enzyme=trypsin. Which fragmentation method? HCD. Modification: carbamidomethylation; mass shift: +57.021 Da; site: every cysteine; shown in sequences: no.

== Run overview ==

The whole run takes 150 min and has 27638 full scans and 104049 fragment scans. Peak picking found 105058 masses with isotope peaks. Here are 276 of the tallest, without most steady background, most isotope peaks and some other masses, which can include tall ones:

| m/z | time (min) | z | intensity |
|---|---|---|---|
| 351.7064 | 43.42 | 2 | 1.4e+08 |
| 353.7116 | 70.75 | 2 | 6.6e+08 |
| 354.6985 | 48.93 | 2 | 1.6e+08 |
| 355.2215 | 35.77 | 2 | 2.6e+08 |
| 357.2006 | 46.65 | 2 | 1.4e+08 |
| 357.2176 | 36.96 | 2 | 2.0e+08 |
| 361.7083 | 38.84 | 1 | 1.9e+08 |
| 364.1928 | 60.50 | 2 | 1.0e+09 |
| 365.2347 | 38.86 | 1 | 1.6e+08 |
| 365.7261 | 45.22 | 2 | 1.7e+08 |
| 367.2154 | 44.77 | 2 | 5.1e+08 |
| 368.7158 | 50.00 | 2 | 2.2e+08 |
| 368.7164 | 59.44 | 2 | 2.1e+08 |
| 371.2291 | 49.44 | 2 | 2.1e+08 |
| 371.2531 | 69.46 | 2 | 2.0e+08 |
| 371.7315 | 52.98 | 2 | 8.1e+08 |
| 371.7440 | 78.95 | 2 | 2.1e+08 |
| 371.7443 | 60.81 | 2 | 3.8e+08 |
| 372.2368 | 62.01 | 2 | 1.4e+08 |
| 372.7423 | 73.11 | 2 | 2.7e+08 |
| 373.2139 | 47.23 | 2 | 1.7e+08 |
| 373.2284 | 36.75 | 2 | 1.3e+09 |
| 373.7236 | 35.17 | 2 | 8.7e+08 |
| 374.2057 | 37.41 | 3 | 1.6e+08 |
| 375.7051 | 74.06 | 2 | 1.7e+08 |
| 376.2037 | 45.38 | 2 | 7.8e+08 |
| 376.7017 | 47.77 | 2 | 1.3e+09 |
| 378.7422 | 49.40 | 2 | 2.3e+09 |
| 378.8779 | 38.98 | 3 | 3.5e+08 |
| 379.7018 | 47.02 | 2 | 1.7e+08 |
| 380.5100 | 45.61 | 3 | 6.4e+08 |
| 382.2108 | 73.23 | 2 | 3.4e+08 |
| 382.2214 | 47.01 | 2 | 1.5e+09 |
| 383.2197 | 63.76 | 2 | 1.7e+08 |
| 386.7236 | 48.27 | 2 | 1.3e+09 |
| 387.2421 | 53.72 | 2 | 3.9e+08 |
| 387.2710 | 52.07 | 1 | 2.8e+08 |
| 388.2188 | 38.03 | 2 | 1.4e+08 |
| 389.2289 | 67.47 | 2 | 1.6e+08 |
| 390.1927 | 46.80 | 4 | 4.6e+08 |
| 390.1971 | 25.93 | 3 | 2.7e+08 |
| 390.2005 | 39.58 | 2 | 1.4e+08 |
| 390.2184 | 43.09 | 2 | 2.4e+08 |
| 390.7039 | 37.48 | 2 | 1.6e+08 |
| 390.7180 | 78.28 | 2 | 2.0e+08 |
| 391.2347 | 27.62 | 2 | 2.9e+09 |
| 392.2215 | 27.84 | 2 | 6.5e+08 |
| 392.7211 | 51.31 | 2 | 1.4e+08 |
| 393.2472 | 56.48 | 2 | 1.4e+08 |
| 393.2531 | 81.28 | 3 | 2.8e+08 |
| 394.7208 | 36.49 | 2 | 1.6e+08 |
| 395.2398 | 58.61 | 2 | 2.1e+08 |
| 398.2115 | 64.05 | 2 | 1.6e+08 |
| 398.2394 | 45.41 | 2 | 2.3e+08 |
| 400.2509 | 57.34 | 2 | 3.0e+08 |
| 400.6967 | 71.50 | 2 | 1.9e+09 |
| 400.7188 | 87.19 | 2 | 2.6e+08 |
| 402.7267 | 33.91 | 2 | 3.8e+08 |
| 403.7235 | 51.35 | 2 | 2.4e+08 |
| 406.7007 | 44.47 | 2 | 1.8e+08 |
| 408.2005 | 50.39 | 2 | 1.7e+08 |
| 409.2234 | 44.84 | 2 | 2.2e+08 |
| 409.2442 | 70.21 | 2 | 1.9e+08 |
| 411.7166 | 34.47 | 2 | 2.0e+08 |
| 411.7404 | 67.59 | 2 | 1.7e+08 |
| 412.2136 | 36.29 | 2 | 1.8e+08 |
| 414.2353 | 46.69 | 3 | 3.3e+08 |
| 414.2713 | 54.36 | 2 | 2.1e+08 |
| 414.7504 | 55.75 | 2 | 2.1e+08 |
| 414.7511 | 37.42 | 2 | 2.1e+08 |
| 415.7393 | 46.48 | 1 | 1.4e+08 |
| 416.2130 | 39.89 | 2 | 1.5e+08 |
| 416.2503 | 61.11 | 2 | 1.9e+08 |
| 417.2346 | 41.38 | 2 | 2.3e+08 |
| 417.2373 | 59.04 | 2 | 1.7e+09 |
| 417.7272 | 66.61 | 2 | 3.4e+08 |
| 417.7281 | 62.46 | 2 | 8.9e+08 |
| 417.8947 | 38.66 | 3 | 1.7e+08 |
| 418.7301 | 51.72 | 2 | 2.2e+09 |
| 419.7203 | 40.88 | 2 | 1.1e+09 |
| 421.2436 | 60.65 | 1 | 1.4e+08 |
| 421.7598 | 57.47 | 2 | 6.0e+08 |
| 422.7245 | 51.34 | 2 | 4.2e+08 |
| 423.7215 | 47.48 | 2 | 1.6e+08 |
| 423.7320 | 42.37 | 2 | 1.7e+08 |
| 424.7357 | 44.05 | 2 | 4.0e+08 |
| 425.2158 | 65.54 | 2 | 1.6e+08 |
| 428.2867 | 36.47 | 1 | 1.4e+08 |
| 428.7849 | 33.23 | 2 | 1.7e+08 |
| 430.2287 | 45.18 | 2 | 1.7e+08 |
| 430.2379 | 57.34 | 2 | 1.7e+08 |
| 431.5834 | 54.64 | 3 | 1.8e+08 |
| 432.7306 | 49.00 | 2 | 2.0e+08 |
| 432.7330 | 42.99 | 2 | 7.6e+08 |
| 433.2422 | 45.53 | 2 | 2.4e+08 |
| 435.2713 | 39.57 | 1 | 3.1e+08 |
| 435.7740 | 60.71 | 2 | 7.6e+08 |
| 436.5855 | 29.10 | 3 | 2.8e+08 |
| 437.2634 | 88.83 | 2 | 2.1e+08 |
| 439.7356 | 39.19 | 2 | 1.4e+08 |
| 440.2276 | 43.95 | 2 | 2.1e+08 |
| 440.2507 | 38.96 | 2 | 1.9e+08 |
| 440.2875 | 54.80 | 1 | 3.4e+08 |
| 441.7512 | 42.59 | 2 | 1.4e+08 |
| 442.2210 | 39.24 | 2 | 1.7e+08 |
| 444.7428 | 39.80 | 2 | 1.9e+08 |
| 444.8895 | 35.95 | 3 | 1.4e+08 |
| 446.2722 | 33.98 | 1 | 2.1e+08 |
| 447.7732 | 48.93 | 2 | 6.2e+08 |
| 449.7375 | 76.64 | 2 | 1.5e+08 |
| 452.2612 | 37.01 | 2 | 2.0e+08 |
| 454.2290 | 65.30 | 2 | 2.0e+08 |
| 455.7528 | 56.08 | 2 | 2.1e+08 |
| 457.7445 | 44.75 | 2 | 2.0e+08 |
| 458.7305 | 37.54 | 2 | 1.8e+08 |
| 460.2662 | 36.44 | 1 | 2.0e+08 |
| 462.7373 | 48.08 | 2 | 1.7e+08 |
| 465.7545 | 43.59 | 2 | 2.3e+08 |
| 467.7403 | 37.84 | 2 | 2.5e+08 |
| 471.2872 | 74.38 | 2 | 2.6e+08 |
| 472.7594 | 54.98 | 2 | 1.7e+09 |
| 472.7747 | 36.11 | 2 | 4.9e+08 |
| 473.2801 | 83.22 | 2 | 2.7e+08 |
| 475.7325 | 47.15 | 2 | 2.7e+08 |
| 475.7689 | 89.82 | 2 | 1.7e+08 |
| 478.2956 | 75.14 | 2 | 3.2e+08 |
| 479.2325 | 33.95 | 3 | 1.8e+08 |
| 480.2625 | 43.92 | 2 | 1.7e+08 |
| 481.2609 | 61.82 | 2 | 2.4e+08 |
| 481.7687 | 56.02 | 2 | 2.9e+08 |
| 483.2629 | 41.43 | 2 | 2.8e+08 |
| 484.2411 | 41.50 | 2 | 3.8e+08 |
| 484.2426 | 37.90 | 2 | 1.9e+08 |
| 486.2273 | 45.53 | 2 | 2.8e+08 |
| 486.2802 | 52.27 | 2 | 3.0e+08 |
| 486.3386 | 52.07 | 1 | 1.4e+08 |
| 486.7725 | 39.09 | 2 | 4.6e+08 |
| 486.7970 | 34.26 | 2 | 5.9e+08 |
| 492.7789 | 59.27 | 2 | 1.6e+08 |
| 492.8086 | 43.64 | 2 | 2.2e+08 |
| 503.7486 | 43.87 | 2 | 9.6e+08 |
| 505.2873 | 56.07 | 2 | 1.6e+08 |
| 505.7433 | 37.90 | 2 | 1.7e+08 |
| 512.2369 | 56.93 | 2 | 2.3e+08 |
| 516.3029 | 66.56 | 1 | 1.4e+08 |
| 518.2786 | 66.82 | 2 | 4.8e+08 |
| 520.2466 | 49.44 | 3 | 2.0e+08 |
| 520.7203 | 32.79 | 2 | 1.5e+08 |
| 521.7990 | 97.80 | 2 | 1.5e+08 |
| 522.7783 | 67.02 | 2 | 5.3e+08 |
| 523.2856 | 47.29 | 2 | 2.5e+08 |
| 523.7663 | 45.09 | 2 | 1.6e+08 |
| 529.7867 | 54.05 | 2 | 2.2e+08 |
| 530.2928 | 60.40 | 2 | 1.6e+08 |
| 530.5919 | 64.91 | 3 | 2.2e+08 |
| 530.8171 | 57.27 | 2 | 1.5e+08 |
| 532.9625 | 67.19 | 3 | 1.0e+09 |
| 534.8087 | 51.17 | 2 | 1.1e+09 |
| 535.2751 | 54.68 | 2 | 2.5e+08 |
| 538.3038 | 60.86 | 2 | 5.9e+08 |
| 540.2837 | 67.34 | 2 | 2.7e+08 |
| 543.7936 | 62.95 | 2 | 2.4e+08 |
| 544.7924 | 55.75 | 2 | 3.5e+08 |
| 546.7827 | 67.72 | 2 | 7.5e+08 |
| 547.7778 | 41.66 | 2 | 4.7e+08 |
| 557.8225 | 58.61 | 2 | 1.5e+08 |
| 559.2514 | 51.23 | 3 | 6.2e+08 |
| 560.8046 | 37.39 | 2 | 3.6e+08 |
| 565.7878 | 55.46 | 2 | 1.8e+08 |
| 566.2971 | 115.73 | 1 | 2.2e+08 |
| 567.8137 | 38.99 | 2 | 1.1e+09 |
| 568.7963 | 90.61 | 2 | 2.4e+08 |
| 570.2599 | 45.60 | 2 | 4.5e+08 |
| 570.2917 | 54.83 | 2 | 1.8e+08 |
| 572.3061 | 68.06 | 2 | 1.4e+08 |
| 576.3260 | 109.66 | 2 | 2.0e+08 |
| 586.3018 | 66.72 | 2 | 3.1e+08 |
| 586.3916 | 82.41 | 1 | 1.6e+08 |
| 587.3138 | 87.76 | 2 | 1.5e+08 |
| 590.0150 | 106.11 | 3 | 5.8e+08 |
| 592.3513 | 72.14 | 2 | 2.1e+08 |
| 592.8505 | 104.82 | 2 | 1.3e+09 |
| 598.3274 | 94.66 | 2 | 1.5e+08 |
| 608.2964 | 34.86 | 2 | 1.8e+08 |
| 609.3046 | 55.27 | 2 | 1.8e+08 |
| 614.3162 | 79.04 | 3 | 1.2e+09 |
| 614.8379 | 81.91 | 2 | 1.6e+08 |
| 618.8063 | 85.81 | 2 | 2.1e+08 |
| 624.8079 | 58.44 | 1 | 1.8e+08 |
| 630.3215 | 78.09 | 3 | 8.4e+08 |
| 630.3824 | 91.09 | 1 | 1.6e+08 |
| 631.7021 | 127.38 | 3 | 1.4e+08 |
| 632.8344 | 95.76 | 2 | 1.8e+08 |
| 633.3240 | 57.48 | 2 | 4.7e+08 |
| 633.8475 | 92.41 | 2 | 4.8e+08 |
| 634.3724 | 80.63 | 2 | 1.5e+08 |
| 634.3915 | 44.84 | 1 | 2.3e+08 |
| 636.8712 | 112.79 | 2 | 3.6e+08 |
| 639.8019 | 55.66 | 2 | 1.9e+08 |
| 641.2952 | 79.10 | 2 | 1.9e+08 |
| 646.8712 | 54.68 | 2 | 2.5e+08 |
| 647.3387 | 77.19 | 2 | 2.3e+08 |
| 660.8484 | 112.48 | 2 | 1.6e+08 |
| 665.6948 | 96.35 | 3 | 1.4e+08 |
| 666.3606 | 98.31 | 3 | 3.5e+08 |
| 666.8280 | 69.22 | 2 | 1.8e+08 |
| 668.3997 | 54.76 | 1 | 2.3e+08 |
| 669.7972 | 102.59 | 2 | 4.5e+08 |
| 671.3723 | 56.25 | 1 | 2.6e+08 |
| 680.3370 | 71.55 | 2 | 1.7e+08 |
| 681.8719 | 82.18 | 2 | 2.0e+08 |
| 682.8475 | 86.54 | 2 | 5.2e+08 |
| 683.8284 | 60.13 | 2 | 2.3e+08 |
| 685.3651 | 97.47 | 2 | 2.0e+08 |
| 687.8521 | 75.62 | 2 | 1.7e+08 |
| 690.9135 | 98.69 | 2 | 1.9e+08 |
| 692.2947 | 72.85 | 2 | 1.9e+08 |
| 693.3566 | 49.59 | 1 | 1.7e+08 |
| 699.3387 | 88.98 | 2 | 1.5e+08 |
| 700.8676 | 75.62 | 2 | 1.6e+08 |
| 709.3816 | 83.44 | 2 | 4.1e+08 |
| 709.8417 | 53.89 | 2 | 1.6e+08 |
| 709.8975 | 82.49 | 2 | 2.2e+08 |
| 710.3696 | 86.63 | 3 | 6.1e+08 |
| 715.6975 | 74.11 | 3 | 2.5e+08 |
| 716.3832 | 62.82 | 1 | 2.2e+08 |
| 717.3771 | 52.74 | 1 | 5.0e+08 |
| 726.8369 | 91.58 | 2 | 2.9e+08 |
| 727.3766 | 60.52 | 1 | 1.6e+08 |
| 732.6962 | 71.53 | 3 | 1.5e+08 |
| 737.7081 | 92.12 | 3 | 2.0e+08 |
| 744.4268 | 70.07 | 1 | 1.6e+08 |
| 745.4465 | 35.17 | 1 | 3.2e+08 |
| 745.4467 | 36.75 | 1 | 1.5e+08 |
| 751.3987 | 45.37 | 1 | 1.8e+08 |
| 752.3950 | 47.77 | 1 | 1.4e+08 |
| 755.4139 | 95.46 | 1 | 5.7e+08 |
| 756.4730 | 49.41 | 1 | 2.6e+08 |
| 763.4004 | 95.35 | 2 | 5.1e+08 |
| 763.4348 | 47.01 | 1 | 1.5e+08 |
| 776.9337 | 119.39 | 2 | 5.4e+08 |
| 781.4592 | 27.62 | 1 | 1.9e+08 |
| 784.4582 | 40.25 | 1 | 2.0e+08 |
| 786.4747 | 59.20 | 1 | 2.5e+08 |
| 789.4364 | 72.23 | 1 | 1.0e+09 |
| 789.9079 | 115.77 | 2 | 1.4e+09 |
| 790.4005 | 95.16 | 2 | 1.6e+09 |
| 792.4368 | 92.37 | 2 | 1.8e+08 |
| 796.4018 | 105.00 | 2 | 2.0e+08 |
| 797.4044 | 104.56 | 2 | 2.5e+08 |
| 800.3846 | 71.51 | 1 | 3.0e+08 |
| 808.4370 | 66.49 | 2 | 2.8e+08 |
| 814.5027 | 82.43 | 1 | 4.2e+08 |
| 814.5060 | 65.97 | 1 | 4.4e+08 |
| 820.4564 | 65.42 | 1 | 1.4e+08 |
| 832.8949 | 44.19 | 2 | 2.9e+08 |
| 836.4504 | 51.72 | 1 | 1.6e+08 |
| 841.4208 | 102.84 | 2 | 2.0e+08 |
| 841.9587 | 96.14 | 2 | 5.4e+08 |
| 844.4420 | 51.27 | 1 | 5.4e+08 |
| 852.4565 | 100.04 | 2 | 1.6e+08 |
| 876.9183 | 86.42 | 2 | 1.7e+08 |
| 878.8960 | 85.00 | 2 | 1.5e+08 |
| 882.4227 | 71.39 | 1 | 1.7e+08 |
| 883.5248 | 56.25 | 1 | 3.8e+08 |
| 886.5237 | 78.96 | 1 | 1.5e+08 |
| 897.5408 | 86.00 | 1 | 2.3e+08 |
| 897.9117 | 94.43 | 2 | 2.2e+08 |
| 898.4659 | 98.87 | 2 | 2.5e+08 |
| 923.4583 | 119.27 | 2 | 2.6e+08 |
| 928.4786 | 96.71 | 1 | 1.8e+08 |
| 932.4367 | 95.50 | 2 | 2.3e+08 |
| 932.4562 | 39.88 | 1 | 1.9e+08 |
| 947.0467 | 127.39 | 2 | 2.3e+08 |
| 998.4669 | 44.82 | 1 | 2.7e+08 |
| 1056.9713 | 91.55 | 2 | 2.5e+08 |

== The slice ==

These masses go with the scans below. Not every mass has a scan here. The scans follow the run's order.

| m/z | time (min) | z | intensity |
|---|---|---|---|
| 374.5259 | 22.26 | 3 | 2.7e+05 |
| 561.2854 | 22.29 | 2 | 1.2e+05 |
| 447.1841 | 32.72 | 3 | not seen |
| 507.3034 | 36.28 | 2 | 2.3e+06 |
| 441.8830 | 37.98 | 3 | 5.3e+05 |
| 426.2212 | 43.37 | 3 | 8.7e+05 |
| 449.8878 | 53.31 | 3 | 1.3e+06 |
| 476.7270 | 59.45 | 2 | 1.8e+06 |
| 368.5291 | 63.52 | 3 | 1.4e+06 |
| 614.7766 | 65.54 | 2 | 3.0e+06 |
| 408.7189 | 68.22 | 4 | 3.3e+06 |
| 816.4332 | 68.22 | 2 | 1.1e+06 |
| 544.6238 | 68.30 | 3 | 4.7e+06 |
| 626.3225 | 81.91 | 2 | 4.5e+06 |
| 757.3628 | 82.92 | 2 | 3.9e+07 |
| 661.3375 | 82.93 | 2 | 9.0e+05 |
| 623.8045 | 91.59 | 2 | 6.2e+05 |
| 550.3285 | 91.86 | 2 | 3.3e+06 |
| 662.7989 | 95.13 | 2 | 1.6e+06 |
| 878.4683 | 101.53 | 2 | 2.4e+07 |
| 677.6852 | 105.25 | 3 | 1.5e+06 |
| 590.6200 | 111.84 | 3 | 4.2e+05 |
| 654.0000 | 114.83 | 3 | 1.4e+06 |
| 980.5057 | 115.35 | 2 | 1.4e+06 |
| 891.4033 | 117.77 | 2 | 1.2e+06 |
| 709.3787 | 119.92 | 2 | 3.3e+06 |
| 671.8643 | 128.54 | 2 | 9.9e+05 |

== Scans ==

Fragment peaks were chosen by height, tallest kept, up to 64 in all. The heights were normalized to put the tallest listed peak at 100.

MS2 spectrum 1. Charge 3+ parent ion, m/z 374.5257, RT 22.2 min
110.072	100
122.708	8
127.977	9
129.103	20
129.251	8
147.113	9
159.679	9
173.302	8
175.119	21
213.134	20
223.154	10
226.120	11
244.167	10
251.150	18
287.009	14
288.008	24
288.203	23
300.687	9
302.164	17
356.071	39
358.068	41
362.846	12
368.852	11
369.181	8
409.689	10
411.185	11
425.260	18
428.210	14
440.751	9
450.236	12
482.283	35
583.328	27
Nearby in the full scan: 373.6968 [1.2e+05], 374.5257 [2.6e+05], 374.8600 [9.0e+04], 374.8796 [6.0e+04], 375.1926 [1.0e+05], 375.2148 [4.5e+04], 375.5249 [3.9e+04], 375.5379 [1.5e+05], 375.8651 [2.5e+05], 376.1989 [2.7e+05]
Explained peaks:
y1+ +R 175.119
y2+ +I 288.203
y3+ +H 425.260
y3++ 213.134
y4+ +G 482.283
y5+ +T 583.328
b2+ +HL 251.150
b3+ +C 411.185
a2+ 223.154
prec-NH3+++ 368.852
imm H 110.072
Ranking:
#1 HLCQTGHIR: very strong, 99%

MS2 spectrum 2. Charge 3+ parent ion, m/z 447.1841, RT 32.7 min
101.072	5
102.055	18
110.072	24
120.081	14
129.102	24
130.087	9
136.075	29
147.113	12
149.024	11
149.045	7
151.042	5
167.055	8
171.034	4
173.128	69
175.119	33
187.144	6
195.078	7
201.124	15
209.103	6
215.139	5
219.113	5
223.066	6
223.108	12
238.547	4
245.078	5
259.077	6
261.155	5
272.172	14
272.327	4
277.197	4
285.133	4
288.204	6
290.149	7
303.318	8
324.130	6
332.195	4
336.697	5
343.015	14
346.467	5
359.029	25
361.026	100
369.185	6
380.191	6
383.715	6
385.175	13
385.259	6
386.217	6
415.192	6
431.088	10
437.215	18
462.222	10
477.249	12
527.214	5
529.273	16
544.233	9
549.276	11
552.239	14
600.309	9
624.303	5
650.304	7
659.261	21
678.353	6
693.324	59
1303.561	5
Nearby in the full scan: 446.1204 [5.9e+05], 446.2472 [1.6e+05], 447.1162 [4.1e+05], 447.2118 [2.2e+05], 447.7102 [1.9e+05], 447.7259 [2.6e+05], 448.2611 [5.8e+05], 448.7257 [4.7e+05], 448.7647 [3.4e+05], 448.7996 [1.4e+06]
Explained peaks:
y1+ +R 175.119
y2+ +D 290.149
y3+ +F 437.215
y3++ 219.113
y4+ +D 552.239
b3+ +REE 415.192
b4+ +E 544.233
b5+ +D 659.261
b4-NH3+ 527.214
imm E 102.055
imm F 120.081
Ranking:
#1 REEEDEDFDR: very strong, 99%

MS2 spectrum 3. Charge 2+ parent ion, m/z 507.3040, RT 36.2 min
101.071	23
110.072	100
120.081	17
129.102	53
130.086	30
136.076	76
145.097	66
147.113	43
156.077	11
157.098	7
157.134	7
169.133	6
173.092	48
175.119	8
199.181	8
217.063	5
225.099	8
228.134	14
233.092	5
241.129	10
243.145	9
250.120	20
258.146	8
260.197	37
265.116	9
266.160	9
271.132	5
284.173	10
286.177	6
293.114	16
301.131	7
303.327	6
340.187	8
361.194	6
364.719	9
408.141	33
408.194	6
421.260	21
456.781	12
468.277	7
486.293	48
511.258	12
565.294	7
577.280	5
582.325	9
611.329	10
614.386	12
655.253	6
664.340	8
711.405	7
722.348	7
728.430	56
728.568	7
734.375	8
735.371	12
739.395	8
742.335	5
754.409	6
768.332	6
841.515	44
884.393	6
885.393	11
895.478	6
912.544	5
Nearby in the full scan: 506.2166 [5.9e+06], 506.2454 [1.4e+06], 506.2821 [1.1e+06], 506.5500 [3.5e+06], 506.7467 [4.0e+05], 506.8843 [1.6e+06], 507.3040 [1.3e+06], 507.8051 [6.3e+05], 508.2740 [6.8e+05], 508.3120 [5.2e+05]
Explained peaks:
y1+ +K 147.113
y2+ +L 260.197
y4+ +PE 486.293
y5+ +K 614.386
y6+ +N 728.430
y6++ 364.719
y7+ +I 841.515
y7++ 421.260
y8+ +A 912.544
y8++ 456.781
b2+ +TA 173.092
b3+ +I 286.177
b7+ 754.409
y1-H2O+ 129.102
y1-NH3+ 130.086
y4-H2O+ 468.277
y6-NH3+ 711.405
a2+ 145.097
int. IN 228.134
int. NK 243.145
int. PEL 340.187
Ranking:
#1 TAINKPELK: very strong, 99%

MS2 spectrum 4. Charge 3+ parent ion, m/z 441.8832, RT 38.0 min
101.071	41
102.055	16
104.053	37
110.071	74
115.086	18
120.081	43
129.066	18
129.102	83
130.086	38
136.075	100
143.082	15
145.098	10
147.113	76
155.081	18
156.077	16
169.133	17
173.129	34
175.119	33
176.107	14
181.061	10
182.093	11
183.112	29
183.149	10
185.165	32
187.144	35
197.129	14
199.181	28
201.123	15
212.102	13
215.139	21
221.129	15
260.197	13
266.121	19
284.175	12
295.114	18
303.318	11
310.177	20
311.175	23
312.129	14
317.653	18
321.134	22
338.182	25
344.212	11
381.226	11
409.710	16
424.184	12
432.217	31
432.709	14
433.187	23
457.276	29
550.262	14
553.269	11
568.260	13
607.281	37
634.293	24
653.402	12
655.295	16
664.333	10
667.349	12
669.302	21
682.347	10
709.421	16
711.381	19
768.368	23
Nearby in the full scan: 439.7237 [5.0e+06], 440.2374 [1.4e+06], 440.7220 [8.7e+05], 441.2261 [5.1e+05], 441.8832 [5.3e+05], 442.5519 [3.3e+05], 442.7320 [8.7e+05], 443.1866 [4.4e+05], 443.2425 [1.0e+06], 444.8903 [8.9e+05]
Explained peaks: -
Ranking: unknown

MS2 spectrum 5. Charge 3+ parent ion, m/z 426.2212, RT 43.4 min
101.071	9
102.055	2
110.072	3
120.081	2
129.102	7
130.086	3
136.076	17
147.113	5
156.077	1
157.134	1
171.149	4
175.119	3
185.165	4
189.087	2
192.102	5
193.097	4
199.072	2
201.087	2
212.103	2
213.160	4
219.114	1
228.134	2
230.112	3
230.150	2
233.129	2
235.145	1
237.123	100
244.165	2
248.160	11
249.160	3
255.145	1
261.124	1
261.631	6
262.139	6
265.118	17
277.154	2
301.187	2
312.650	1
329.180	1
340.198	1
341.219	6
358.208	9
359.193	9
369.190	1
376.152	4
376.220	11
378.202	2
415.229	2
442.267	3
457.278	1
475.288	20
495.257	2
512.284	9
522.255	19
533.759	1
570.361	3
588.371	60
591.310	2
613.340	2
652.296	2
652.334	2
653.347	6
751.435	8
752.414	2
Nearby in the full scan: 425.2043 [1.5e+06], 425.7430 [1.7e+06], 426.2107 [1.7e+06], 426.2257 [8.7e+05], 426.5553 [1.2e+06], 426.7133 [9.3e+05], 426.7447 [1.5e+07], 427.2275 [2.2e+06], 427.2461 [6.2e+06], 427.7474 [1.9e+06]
Explained peaks:
y1+ +K 147.113
y2+ +P 244.165
y3+ +G 301.187
y4+ +N 415.229
y5+ +P 512.284
y10++ 533.759
b6+ 652.296
y1-H2O+ 129.102
y1-NH3+ 130.086
y5-NH3+ 495.257
imm H 110.072
Ranking:
#1 LPHGSCLPNGPK: strong, 90%
Another precursor seems to contribute: TYLVQTK (2+), giving y2+ 248.160, b2+ 265.118, y3+ 376.220, b3+ 378.202, y4+ 475.288, y5+ 588.371, y6+ 751.435

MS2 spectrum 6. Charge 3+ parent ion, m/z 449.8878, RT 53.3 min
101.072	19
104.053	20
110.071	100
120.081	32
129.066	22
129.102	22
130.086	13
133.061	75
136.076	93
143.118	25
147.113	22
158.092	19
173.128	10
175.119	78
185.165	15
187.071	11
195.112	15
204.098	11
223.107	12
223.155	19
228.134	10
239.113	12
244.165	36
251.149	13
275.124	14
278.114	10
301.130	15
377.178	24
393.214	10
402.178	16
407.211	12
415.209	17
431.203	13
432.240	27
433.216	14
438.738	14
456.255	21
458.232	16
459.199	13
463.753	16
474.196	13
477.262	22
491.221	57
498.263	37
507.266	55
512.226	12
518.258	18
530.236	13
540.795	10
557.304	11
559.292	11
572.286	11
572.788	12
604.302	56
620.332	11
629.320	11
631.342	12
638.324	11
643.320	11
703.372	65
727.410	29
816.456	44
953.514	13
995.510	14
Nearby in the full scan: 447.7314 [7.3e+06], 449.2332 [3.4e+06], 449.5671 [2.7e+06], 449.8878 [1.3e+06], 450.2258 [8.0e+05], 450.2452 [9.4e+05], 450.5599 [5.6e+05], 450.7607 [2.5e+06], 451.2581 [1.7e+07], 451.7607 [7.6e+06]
Explained peaks:
y1+ +N 133.061
y2+ +A 204.098
b2+ +HH 275.124
b7++ 407.211
b8++ +L 463.753
b9++ +S 507.266
b10++ +M 572.788
y2-NH3+ 187.071
b9-H2O+ 995.510
b9-H2O++ 498.263
imm M 104.053
imm H 110.071
Ranking:
#1 HHDRPGLLSMAN: strong, 90%

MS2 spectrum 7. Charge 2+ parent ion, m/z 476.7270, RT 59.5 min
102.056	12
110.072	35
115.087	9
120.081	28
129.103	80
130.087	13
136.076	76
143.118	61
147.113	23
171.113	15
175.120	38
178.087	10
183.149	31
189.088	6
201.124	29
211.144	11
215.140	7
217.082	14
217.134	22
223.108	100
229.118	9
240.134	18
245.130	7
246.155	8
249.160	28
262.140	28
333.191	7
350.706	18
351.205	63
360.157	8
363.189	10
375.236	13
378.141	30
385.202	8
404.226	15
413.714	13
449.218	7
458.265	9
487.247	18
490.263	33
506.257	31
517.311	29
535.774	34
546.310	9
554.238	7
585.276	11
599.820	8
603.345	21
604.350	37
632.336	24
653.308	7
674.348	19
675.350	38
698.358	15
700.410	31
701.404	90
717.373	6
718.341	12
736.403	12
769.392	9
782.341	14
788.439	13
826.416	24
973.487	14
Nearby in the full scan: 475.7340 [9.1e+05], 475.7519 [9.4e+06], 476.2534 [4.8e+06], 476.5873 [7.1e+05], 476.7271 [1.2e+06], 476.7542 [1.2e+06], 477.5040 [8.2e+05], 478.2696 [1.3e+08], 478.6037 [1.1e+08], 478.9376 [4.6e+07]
Explained peaks:
y1+ +K 147.113
y2+ +D 262.140
y4+ +PF 506.257
y6+ +EM[Oxidation] 782.341
b2+ +GL 171.113
y1-H2O+ 129.103
y1-NH3+ 130.087
y6-CH4SO+ 718.341
a2+ 143.118
imm E 102.056
imm F 120.081
Ranking:
#1 GLEM[Oxidation]PFDK: strong, 90%

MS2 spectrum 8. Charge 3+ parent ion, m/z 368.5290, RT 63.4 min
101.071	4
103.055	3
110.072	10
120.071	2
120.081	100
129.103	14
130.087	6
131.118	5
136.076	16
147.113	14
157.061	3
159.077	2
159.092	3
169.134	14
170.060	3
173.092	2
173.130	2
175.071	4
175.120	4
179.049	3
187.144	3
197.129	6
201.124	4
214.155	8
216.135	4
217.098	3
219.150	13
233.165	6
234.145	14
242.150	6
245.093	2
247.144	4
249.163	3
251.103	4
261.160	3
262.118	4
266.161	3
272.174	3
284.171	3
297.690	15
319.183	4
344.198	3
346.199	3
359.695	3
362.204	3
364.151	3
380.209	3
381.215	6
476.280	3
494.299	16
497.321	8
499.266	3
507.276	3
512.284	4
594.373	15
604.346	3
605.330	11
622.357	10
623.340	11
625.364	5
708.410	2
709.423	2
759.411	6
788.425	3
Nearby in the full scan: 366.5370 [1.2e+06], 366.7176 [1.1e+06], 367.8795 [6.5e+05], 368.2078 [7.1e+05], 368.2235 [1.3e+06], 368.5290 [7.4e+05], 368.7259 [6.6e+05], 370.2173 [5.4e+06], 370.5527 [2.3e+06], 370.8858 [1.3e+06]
Explained peaks:
y1+ +K 147.113
y2+ +H 284.171
y4+ +DL 512.284
y5+ +L 625.364
y6+ +Y 788.425
b2+ +LS 201.124
y1-H2O+ 129.103
y1-NH3+ 130.087
y2-H2O+ 266.161
a2+ 173.130
imm H 110.072
imm Y 136.076
Ranking:
#1 LSDYLDLHK: strong, 90%

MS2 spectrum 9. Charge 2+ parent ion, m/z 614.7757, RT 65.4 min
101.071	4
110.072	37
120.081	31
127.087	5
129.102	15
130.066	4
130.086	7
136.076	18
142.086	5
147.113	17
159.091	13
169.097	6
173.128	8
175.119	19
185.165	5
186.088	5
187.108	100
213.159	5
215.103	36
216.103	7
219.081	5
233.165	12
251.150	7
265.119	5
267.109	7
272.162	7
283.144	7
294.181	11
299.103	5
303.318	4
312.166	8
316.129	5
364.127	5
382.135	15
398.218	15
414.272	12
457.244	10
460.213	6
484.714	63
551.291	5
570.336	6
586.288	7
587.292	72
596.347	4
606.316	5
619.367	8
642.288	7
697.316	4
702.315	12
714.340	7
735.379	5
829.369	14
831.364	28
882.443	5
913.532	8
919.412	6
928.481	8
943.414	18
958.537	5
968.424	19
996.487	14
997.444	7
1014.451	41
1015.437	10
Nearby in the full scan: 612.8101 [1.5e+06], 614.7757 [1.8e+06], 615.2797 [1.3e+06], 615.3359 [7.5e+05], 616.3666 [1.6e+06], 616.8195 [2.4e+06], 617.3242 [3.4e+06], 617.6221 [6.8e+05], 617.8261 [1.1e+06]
Explained peaks:
y1+ +K 147.113
y2+ +F 294.181
y3+ +Y 457.244
y4+ +E 586.288
y5+ +Q 714.340
y6+ +D 829.369
y7+ +N 943.414
y8+ +A 1014.451
b2+ +DV 215.103
y1-H2O+ 129.102
y1-NH3+ 130.086
y5-NH3+ 697.316
a2+ 187.108
imm Q 101.071
imm F 120.081
imm Y 136.076
Ranking:
#1 DVANDQEYFK: very strong, 99%

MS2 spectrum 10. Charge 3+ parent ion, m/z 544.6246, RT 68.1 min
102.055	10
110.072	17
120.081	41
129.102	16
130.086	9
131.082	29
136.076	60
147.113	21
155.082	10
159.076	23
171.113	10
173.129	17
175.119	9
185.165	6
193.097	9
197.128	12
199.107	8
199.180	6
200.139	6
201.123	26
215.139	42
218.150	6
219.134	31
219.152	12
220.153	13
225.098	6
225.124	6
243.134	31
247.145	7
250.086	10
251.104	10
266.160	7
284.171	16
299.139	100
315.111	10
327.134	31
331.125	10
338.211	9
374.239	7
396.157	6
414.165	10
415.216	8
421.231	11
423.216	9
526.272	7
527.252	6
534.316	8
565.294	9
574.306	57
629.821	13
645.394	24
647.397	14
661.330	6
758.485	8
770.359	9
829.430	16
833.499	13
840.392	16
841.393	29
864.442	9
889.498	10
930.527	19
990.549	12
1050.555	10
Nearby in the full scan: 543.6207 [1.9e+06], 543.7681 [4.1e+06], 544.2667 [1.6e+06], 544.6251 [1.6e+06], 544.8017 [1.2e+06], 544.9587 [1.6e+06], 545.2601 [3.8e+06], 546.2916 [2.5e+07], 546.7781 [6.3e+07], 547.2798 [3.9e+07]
Explained peaks:
y1+ +K 147.113
y2+ +H 284.171
y3+ +H 421.231
y4+ +L 534.316
y5+ +L 647.397
y7+ +SV 833.499
y9+ +GC 1050.555
y10++ +P 574.306
b2+ +EL 243.134
y1-H2O+ 129.102
y1-NH3+ 130.086
y2-H2O+ 266.160
y10-H2O++ 565.294
y11-H2O++ 629.821
b2-H2O+ 225.124
b3-H2O+ 338.211
a1+ 102.055
a2+ 215.139
int. PGC 315.111
imm H 110.072
Ranking:
#1 ELLEPGCSVLLHHK: very strong, 99%

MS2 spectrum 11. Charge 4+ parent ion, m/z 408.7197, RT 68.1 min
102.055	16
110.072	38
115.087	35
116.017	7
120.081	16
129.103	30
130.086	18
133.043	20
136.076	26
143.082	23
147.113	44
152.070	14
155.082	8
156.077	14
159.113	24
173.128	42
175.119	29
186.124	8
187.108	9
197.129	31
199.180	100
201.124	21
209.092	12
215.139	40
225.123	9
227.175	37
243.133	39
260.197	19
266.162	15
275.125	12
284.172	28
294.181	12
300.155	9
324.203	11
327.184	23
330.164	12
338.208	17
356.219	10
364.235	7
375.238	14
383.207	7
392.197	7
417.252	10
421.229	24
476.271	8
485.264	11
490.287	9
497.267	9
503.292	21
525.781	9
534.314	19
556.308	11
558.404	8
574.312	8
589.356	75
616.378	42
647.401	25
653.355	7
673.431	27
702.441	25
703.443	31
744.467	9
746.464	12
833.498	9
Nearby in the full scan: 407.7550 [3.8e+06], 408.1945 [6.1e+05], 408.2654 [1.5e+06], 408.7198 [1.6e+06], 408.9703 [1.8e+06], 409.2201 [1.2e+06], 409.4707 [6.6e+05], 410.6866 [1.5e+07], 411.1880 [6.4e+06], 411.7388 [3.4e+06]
Same neutral mass as scan 10, in a different charge state and at about the same time. Shared peaks include that scan's b2+, y1+, y2+, y3+, y4+, y5+, y7+ and y10++.
Explained peaks:
y1+ +K 147.113
y2+ +H 284.172
y3+ +H 421.229
y4+ +L 534.314
y5+ +L 647.401
y5++ 324.203
y6+ +V 746.464
y7+ +S 833.498
y7++ 417.252
y8++ +C 497.267
y9++ +G 525.781
y10++ +P 574.312
y10+++ 383.207
b2+ +EL 243.133
b3+ +L 356.219
b4+ +E 485.264
y1-H2O+ 129.103
y1-NH3+ 130.086
y2-H2O+ 266.162
b2-H2O+ 225.123
b3-H2O+ 338.208
a1+ 102.055
a2+ 215.139
int. LLH 364.235
imm H 110.072
imm C(cam) 133.043
Ranking:
#1 ELLEPGCSVLLHHK: very strong, 99%

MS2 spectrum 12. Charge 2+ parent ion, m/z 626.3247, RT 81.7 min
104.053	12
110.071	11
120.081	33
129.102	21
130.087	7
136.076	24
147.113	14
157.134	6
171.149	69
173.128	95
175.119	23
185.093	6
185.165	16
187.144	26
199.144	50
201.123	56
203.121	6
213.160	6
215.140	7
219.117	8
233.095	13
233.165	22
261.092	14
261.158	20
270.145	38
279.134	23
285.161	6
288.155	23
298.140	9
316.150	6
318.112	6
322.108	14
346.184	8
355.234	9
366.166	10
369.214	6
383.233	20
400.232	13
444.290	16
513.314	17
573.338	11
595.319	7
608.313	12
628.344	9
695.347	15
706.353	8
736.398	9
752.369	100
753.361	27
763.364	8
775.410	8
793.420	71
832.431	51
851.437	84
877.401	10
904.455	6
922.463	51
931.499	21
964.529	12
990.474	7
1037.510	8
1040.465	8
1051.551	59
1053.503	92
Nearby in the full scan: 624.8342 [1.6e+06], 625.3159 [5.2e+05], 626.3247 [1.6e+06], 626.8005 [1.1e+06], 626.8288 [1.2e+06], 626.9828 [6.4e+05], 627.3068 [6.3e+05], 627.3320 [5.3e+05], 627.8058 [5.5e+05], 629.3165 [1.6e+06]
Explained peaks:
y1+ +R 175.119
y4+ +GLV 444.290
y5+ +E 573.338
y6+ +Y 736.398
y7+ +G 793.420
y8+ +E 922.463
y9+ +M 1053.503
b2+ +VV 199.144
y7-H2O+ 775.410
y8-H2O+ 904.455
a2+ 171.149
int. MEG 318.112
imm M 104.053
imm Y 136.076
Ranking:
#1 VVMEGYEGLVR: very strong, 99%

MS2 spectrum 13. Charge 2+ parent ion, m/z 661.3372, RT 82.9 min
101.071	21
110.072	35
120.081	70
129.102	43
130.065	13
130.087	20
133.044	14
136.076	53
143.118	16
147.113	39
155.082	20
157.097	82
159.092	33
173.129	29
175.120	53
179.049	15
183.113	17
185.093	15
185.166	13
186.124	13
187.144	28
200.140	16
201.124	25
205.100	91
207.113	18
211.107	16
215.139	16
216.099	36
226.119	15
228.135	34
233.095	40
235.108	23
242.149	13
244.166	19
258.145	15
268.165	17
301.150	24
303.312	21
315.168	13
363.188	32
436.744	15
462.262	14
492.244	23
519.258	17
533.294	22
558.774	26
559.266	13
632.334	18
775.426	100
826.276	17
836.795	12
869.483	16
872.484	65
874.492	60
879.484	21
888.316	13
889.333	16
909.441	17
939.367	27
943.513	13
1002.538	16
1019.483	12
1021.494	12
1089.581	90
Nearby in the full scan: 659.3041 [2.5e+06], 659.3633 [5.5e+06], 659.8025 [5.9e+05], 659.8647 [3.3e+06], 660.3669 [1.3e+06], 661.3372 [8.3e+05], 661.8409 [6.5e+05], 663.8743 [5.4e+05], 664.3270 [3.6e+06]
Explained peaks:
y1+ +K 147.113
y3+ +SE 363.188
y4+ +V 462.262
y5+ +A 533.294
y7+ +LE 775.426
y8+ +V 874.492
y9+ +Q 1002.538
y10+ +S 1089.581
b2+ +TM 233.095
y1-H2O+ 129.102
y1-NH3+ 130.087
y2-H2O+ 258.145
a2+ 205.100
int. SQV 315.168
imm Q 101.071
Ranking:
#1 TMSQVLEAVSEK: very strong, 99%

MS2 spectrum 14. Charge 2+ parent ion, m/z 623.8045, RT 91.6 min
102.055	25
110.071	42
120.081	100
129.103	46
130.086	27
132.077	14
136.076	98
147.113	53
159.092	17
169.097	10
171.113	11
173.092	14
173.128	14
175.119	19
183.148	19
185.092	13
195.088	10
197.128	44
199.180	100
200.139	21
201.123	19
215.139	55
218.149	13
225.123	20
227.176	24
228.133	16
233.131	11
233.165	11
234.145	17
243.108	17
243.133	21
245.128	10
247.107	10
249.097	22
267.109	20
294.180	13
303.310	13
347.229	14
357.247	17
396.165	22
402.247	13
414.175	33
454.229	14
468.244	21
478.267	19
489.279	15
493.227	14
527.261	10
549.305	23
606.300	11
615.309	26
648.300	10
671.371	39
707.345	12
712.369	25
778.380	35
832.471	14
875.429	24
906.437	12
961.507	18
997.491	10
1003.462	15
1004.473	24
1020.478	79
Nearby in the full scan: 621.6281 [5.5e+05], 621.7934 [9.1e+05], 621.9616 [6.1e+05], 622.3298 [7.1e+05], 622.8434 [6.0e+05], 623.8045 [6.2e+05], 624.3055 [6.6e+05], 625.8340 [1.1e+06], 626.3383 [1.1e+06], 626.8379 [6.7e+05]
Explained peaks:
y1+ +K 147.113
y2+ +S 234.145
y3+ +L 347.229
y4+ +M 478.267
y5+ +A 549.305
y6+ +Y 712.369
y7+ +Y 875.429
y8+ +E 1004.473
b2+ +EL 243.133
y1-H2O+ 129.103
y1-NH3+ 130.086
b2-H2O+ 225.123
a1+ 102.055
a2+ 215.139
imm Y 136.076
Ranking:
#1 ELEYYAMLSK: very strong, 99%

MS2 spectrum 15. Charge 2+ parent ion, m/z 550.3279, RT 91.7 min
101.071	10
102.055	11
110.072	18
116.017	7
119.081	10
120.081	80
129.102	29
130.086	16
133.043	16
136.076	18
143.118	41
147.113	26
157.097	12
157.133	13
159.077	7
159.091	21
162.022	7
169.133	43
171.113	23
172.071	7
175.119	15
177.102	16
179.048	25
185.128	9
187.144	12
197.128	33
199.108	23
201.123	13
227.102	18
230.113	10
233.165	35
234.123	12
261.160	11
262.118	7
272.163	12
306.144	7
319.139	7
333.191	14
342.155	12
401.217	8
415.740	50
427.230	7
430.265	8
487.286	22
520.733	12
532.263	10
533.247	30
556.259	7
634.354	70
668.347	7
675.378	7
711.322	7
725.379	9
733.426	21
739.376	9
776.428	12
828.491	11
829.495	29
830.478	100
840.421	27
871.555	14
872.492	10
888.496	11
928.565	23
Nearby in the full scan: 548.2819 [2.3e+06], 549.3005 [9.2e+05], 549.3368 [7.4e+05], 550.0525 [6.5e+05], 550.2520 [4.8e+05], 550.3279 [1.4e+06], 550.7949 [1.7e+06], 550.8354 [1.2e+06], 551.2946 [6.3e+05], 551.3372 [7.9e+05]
Explained peaks:
y1+ +K 147.113
y4+ +PSV 430.265
y5+ +G 487.286
y6+ +F 634.354
y7+ +V 733.426
y8+ +P 830.478
y8++ 415.740
b2+ +VG 157.097
y1-NH3+ 130.086
a2+ 129.102
int. PVFG 401.217
imm F 120.081
Ranking:
#1 VGIPVFGPSVK: very strong, 99%

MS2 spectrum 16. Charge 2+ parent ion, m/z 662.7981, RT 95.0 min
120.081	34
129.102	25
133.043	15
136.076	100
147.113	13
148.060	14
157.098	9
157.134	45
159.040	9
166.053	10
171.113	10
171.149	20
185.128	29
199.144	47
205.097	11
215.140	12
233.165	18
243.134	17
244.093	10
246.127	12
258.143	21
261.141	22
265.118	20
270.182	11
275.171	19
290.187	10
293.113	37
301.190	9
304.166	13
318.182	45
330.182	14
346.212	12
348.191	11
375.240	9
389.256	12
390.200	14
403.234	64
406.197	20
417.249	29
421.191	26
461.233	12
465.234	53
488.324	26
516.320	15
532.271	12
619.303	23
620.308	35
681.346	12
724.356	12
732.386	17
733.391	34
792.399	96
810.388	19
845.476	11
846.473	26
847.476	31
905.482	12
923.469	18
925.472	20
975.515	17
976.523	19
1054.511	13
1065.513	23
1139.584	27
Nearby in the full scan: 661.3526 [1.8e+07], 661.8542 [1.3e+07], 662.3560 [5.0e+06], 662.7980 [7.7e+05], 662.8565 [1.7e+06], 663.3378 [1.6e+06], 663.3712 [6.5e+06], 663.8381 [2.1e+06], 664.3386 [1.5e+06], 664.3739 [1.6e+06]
Explained peaks:
y1+ +K 147.113
y5+ 681.346
y6+ +E 810.388
y7+ +L 923.469
b1+ +[Carbamyl]-D 159.040
y1-H2O+ 129.102
y2-H2O+ 258.143
imm Y 136.076
Ranking:
#1 [Carbamyl]-DDQLEYLEEK: very weak, 35%
#2 another sequence or form: moderate, 65%

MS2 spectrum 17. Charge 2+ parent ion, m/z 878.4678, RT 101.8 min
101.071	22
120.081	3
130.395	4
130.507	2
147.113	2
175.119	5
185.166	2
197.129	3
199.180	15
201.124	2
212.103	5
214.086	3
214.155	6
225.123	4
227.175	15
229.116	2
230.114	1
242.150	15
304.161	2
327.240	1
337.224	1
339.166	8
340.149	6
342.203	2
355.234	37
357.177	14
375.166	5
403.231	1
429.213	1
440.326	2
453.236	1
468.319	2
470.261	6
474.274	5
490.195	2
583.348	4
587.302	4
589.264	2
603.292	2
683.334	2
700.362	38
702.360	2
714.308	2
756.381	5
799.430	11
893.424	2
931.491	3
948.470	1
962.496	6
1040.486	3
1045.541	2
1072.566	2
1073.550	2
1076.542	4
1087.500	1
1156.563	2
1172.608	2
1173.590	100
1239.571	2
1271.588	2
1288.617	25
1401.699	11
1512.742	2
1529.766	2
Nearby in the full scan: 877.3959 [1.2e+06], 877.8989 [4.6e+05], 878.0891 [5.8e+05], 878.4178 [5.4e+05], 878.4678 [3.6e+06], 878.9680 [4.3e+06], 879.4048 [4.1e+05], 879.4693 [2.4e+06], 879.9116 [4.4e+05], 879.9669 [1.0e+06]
Explained peaks:
y1+ +R 175.119
y2+ +E 304.161
y3+ +V 403.231
y6+ +PEA 700.362
y7+ +V 799.430
y8+ +Y 962.496
y9+ +N 1076.542
y10+ +P 1173.590
y10++ 587.302
y11+ +D 1288.617
y12+ +I 1401.699
y13+ +Q 1529.766
b2+ +IL 227.175
b3+ +Q 355.234
b4+ +I 468.319
b5+ +D 583.348
y6-NH3+ 683.334
y10-NH3+ 1156.563
y11-NH3+ 1271.588
y13-NH3+ 1512.742
y13-H2O++ 756.381
b3-H2O+ 337.224
a2+ 199.180
a3+ 327.240
a4+ 440.326
int. VP 197.129
int. ID-CO 201.124
int. PN 212.103
int. LQ-CO 214.155
int. ID 229.116
int. LQ 242.150
int. QID 357.177
int. PNY 375.166
int. LQID 470.261
int. DPNY 490.195
imm Q 101.071
Ranking:
#1 ILQIDPNYVPEAVER: very strong, 99%

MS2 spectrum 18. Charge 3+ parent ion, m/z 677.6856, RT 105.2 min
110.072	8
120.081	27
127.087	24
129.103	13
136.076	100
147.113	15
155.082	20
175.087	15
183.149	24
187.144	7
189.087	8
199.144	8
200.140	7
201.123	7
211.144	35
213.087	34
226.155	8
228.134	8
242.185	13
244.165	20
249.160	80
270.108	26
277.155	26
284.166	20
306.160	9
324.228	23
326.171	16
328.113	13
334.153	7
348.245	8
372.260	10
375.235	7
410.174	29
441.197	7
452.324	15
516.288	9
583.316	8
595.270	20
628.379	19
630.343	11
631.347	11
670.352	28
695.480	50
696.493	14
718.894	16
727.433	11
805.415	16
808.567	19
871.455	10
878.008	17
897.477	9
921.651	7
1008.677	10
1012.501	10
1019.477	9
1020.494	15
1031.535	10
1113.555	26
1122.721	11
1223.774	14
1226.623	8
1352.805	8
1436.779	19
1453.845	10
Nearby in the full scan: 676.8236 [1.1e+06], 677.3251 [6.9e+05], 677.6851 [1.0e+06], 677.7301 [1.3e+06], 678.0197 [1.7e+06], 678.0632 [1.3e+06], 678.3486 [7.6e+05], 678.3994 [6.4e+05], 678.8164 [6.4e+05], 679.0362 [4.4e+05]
Explained peaks:
y1+ +K 147.113
y5+ 583.316
y6+ +S 670.352
y8+ +NL 897.477
y9+ +D 1012.501
y10+ +T 1113.555
y11+ +I 1226.623
y13+ +PL 1436.779
y13++ 718.894
b2+ +GP 155.082
b3+ +D 270.108
b6+ +PDI 595.270
b8+ +PL 805.415
y1-H2O+ 129.103
a2+ 127.087
int. IPL 324.228
int. PDI 326.171
int. DPD 328.113
int. DPDI 441.197
imm H 110.072
Ranking:
#1 GPDPDIPLITDNLSGIEHK: very strong, 99%

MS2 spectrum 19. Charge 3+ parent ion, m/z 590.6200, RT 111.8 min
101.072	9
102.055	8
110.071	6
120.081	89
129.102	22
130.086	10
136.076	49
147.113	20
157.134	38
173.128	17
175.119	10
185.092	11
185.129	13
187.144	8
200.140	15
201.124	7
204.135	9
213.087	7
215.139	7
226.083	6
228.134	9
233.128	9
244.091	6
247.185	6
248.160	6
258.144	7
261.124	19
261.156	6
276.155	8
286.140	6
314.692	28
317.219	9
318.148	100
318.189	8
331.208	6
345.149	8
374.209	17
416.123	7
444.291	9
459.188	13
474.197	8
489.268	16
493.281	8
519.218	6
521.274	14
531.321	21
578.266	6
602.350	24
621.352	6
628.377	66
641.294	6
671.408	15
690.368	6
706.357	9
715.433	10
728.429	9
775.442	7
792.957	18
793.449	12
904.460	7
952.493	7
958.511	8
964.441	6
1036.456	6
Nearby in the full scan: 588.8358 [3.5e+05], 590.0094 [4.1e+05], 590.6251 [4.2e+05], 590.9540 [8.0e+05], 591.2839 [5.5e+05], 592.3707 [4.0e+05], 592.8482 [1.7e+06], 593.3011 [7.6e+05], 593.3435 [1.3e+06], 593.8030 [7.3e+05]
Explained peaks:
y1+ +R 175.119
y3+ +VG 331.208
y4+ +I 444.291
y5+ +S 531.321
y6+ +P 628.377
y6++ 314.692
y7+ +F 775.442
b5+ 519.218
a2+ 101.072
int. NFPD 474.197
imm E 102.055
imm F 120.081
imm Y 136.076
Ranking:
#1 AGENFPDYTFPSIVGR: strong, 90%

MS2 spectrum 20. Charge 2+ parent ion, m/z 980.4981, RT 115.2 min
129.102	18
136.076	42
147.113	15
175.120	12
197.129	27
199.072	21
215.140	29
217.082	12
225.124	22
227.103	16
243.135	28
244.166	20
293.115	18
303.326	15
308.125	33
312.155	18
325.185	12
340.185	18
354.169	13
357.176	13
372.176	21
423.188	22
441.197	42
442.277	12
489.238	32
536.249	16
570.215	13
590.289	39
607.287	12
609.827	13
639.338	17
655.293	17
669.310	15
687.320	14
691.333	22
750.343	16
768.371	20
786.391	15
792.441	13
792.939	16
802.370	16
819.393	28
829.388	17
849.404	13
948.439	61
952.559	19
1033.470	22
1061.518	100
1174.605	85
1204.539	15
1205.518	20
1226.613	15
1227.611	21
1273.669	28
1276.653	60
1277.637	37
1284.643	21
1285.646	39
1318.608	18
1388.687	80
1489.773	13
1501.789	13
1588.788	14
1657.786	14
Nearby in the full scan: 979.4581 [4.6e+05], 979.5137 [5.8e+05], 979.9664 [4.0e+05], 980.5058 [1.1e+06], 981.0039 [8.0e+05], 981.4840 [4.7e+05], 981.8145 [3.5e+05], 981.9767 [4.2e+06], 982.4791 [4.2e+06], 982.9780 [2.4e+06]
Explained peaks:
y1+ +K 147.113
y5+ 489.238
y6+ +T 590.289
y7+ +T 691.333
y8+ +Q 819.393
y9+ +E 948.439
y10+ +L 1061.518
y11+ +L 1174.605
y12+ +V 1273.669
y13+ +D 1388.687
y14+ +I 1501.789
y15+ +S 1588.788
b2+ +EL 243.135
b3+ +E 372.176
b6+ +SID 687.320
b7+ +V 786.391
y1-H2O+ 129.102
y8-NH3+ 802.370
b2-H2O+ 225.124
b3-H2O+ 354.169
b4-H2O+ 441.197
b6-H2O+ 669.310
b7-H2O+ 768.371
a2+ 215.140
int. ES-H2O 199.072
int. ES 217.082
Ranking:
#1 ELESIDVLLEQTTGGNNK: very strong, 99%

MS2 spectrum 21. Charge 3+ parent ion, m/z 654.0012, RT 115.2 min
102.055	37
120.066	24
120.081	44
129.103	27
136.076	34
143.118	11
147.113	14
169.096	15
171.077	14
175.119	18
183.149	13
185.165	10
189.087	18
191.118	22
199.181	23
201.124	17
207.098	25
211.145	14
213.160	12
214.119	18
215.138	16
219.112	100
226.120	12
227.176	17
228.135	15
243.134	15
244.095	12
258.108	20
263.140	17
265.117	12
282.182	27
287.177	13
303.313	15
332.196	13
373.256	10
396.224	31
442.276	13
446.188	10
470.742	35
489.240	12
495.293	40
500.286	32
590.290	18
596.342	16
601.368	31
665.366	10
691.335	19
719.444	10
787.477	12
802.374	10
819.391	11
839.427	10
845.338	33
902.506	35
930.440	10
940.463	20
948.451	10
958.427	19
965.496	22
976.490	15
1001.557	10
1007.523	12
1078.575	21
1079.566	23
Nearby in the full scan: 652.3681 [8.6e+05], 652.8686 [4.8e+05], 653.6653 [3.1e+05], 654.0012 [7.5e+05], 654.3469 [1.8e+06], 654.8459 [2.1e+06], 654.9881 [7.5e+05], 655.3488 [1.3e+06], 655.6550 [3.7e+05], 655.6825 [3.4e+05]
The same neutral mass as scan 20, in a different charge state and at about the same time. The peaks in common include scan 20's b2+, y1+, y5+, y6+, y7+, y8+ and y9+.
Explained peaks:
y1+ +K 147.113
y5+ 489.240
y6+ +T 590.290
y7+ +T 691.335
y8+ +Q 819.391
y9+ +E 948.451
b2+ +EL 243.134
y1-H2O+ 129.103
y8-NH3+ 802.374
y9-H2O+ 930.440
a1+ 102.055
a2+ 215.138
Ranking:
#1 ELESIDVLLEQTTGGNNK: strong, 90%

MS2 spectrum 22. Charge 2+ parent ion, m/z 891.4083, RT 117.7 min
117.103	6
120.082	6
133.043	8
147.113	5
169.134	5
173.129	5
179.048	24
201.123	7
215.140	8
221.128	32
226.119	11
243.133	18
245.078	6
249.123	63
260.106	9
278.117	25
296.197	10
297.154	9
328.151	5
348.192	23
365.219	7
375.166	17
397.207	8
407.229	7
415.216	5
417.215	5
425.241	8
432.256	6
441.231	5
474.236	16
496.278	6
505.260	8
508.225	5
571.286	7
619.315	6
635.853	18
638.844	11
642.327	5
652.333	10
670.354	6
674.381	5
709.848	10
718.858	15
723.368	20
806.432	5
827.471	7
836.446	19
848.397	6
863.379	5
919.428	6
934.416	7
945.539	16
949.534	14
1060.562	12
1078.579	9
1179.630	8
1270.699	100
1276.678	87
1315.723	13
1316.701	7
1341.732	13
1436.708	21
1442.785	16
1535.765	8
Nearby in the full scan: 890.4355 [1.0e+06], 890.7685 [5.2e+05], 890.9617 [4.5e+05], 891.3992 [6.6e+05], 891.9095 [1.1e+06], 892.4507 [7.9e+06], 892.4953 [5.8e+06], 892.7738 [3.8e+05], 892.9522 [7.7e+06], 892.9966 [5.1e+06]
Explained peaks:
y1+ +C 179.048
y2+ +V 278.117
y4+ +PV 474.236
y7+ +PYN 848.397
y8+ +A 919.428
b7+ 863.379
b8+ +A 934.416
y2-H2O+ 260.106
imm C(cam) 133.043
Ranking:
#1 EYDELNVAPYNPVVC: moderate, 80%
#2 another sequence or form: very weak, 20%

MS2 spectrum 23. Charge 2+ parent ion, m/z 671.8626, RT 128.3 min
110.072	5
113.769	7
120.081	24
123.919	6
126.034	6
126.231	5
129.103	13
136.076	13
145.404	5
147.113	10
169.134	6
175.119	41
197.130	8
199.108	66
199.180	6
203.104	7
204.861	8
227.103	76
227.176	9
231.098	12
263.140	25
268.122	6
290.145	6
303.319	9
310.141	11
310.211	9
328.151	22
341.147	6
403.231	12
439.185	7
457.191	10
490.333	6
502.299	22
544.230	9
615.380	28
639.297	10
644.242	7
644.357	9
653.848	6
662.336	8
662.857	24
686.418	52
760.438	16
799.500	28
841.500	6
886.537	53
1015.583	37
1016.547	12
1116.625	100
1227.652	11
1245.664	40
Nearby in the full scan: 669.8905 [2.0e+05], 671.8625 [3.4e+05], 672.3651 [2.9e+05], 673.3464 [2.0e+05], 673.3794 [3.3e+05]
Explained peaks:
y1+ +R 175.119
y2+ +D 290.145
y3+ +I 403.231
y4+ +V 502.299
y5+ +L 615.380
y6+ +A 686.418
y7+ +L 799.500
y8+ +S 886.537
y9+ +E 1015.583
y10+ +T 1116.625
y11+ +E 1245.664
b2+ +PE 227.103
b3+ +T 328.151
b4+ +E 457.191
b5+ +S 544.230
y11-H2O+ 1227.652
b3-H2O+ 310.141
b4-H2O+ 439.185
b6-H2O+ 639.297
a2+ 199.108
prec-H2O++ 662.857
int. ET-CO 203.104
int. ET 231.098
Ranking:
#1 PETESLALVIDR: very strong, 99%

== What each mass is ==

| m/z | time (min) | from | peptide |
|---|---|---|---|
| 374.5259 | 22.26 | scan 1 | HLCQTGHIR |
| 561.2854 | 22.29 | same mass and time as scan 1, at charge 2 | HLCQTGHIR |
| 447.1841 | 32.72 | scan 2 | REEEDEDFDR |
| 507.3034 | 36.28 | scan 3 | TAINKPELK |
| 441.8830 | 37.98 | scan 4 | unassigned |
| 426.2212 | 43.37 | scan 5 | LPHGSCLPNGPK |
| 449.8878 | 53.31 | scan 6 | HHDRPGLLSMAN |
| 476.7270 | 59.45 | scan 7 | GLEM[Oxidation]PFDK |
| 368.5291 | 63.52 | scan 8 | LSDYLDLHK |
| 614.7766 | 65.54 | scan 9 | DVANDQEYFK |
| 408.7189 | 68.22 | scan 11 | ELLEPGCSVLLHHK |
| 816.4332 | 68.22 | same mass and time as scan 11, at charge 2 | ELLEPGCSVLLHHK |
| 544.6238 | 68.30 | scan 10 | ELLEPGCSVLLHHK |
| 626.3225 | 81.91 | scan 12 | VVMEGYEGLVR |
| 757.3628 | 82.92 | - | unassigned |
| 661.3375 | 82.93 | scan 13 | TMSQVLEAVSEK |
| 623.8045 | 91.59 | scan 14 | ELEYYAMLSK |
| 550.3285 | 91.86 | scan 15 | VGIPVFGPSVK |
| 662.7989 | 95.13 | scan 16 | [Carbamyl]-DDQLEYLEEK (only a guess) |
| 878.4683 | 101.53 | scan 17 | ILQIDPNYVPEAVER |
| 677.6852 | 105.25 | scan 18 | GPDPDIPLITDNLSGIEHK |
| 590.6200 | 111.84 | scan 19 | AGENFPDYTFPSIVGR |
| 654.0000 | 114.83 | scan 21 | ELESIDVLLEQTTGGNNK |
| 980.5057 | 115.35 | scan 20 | ELESIDVLLEQTTGGNNK |
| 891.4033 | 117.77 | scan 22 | EYDELNVAPYNPVVC (uncertain) |
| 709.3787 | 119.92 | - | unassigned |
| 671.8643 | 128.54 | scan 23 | PETESLALVIDR |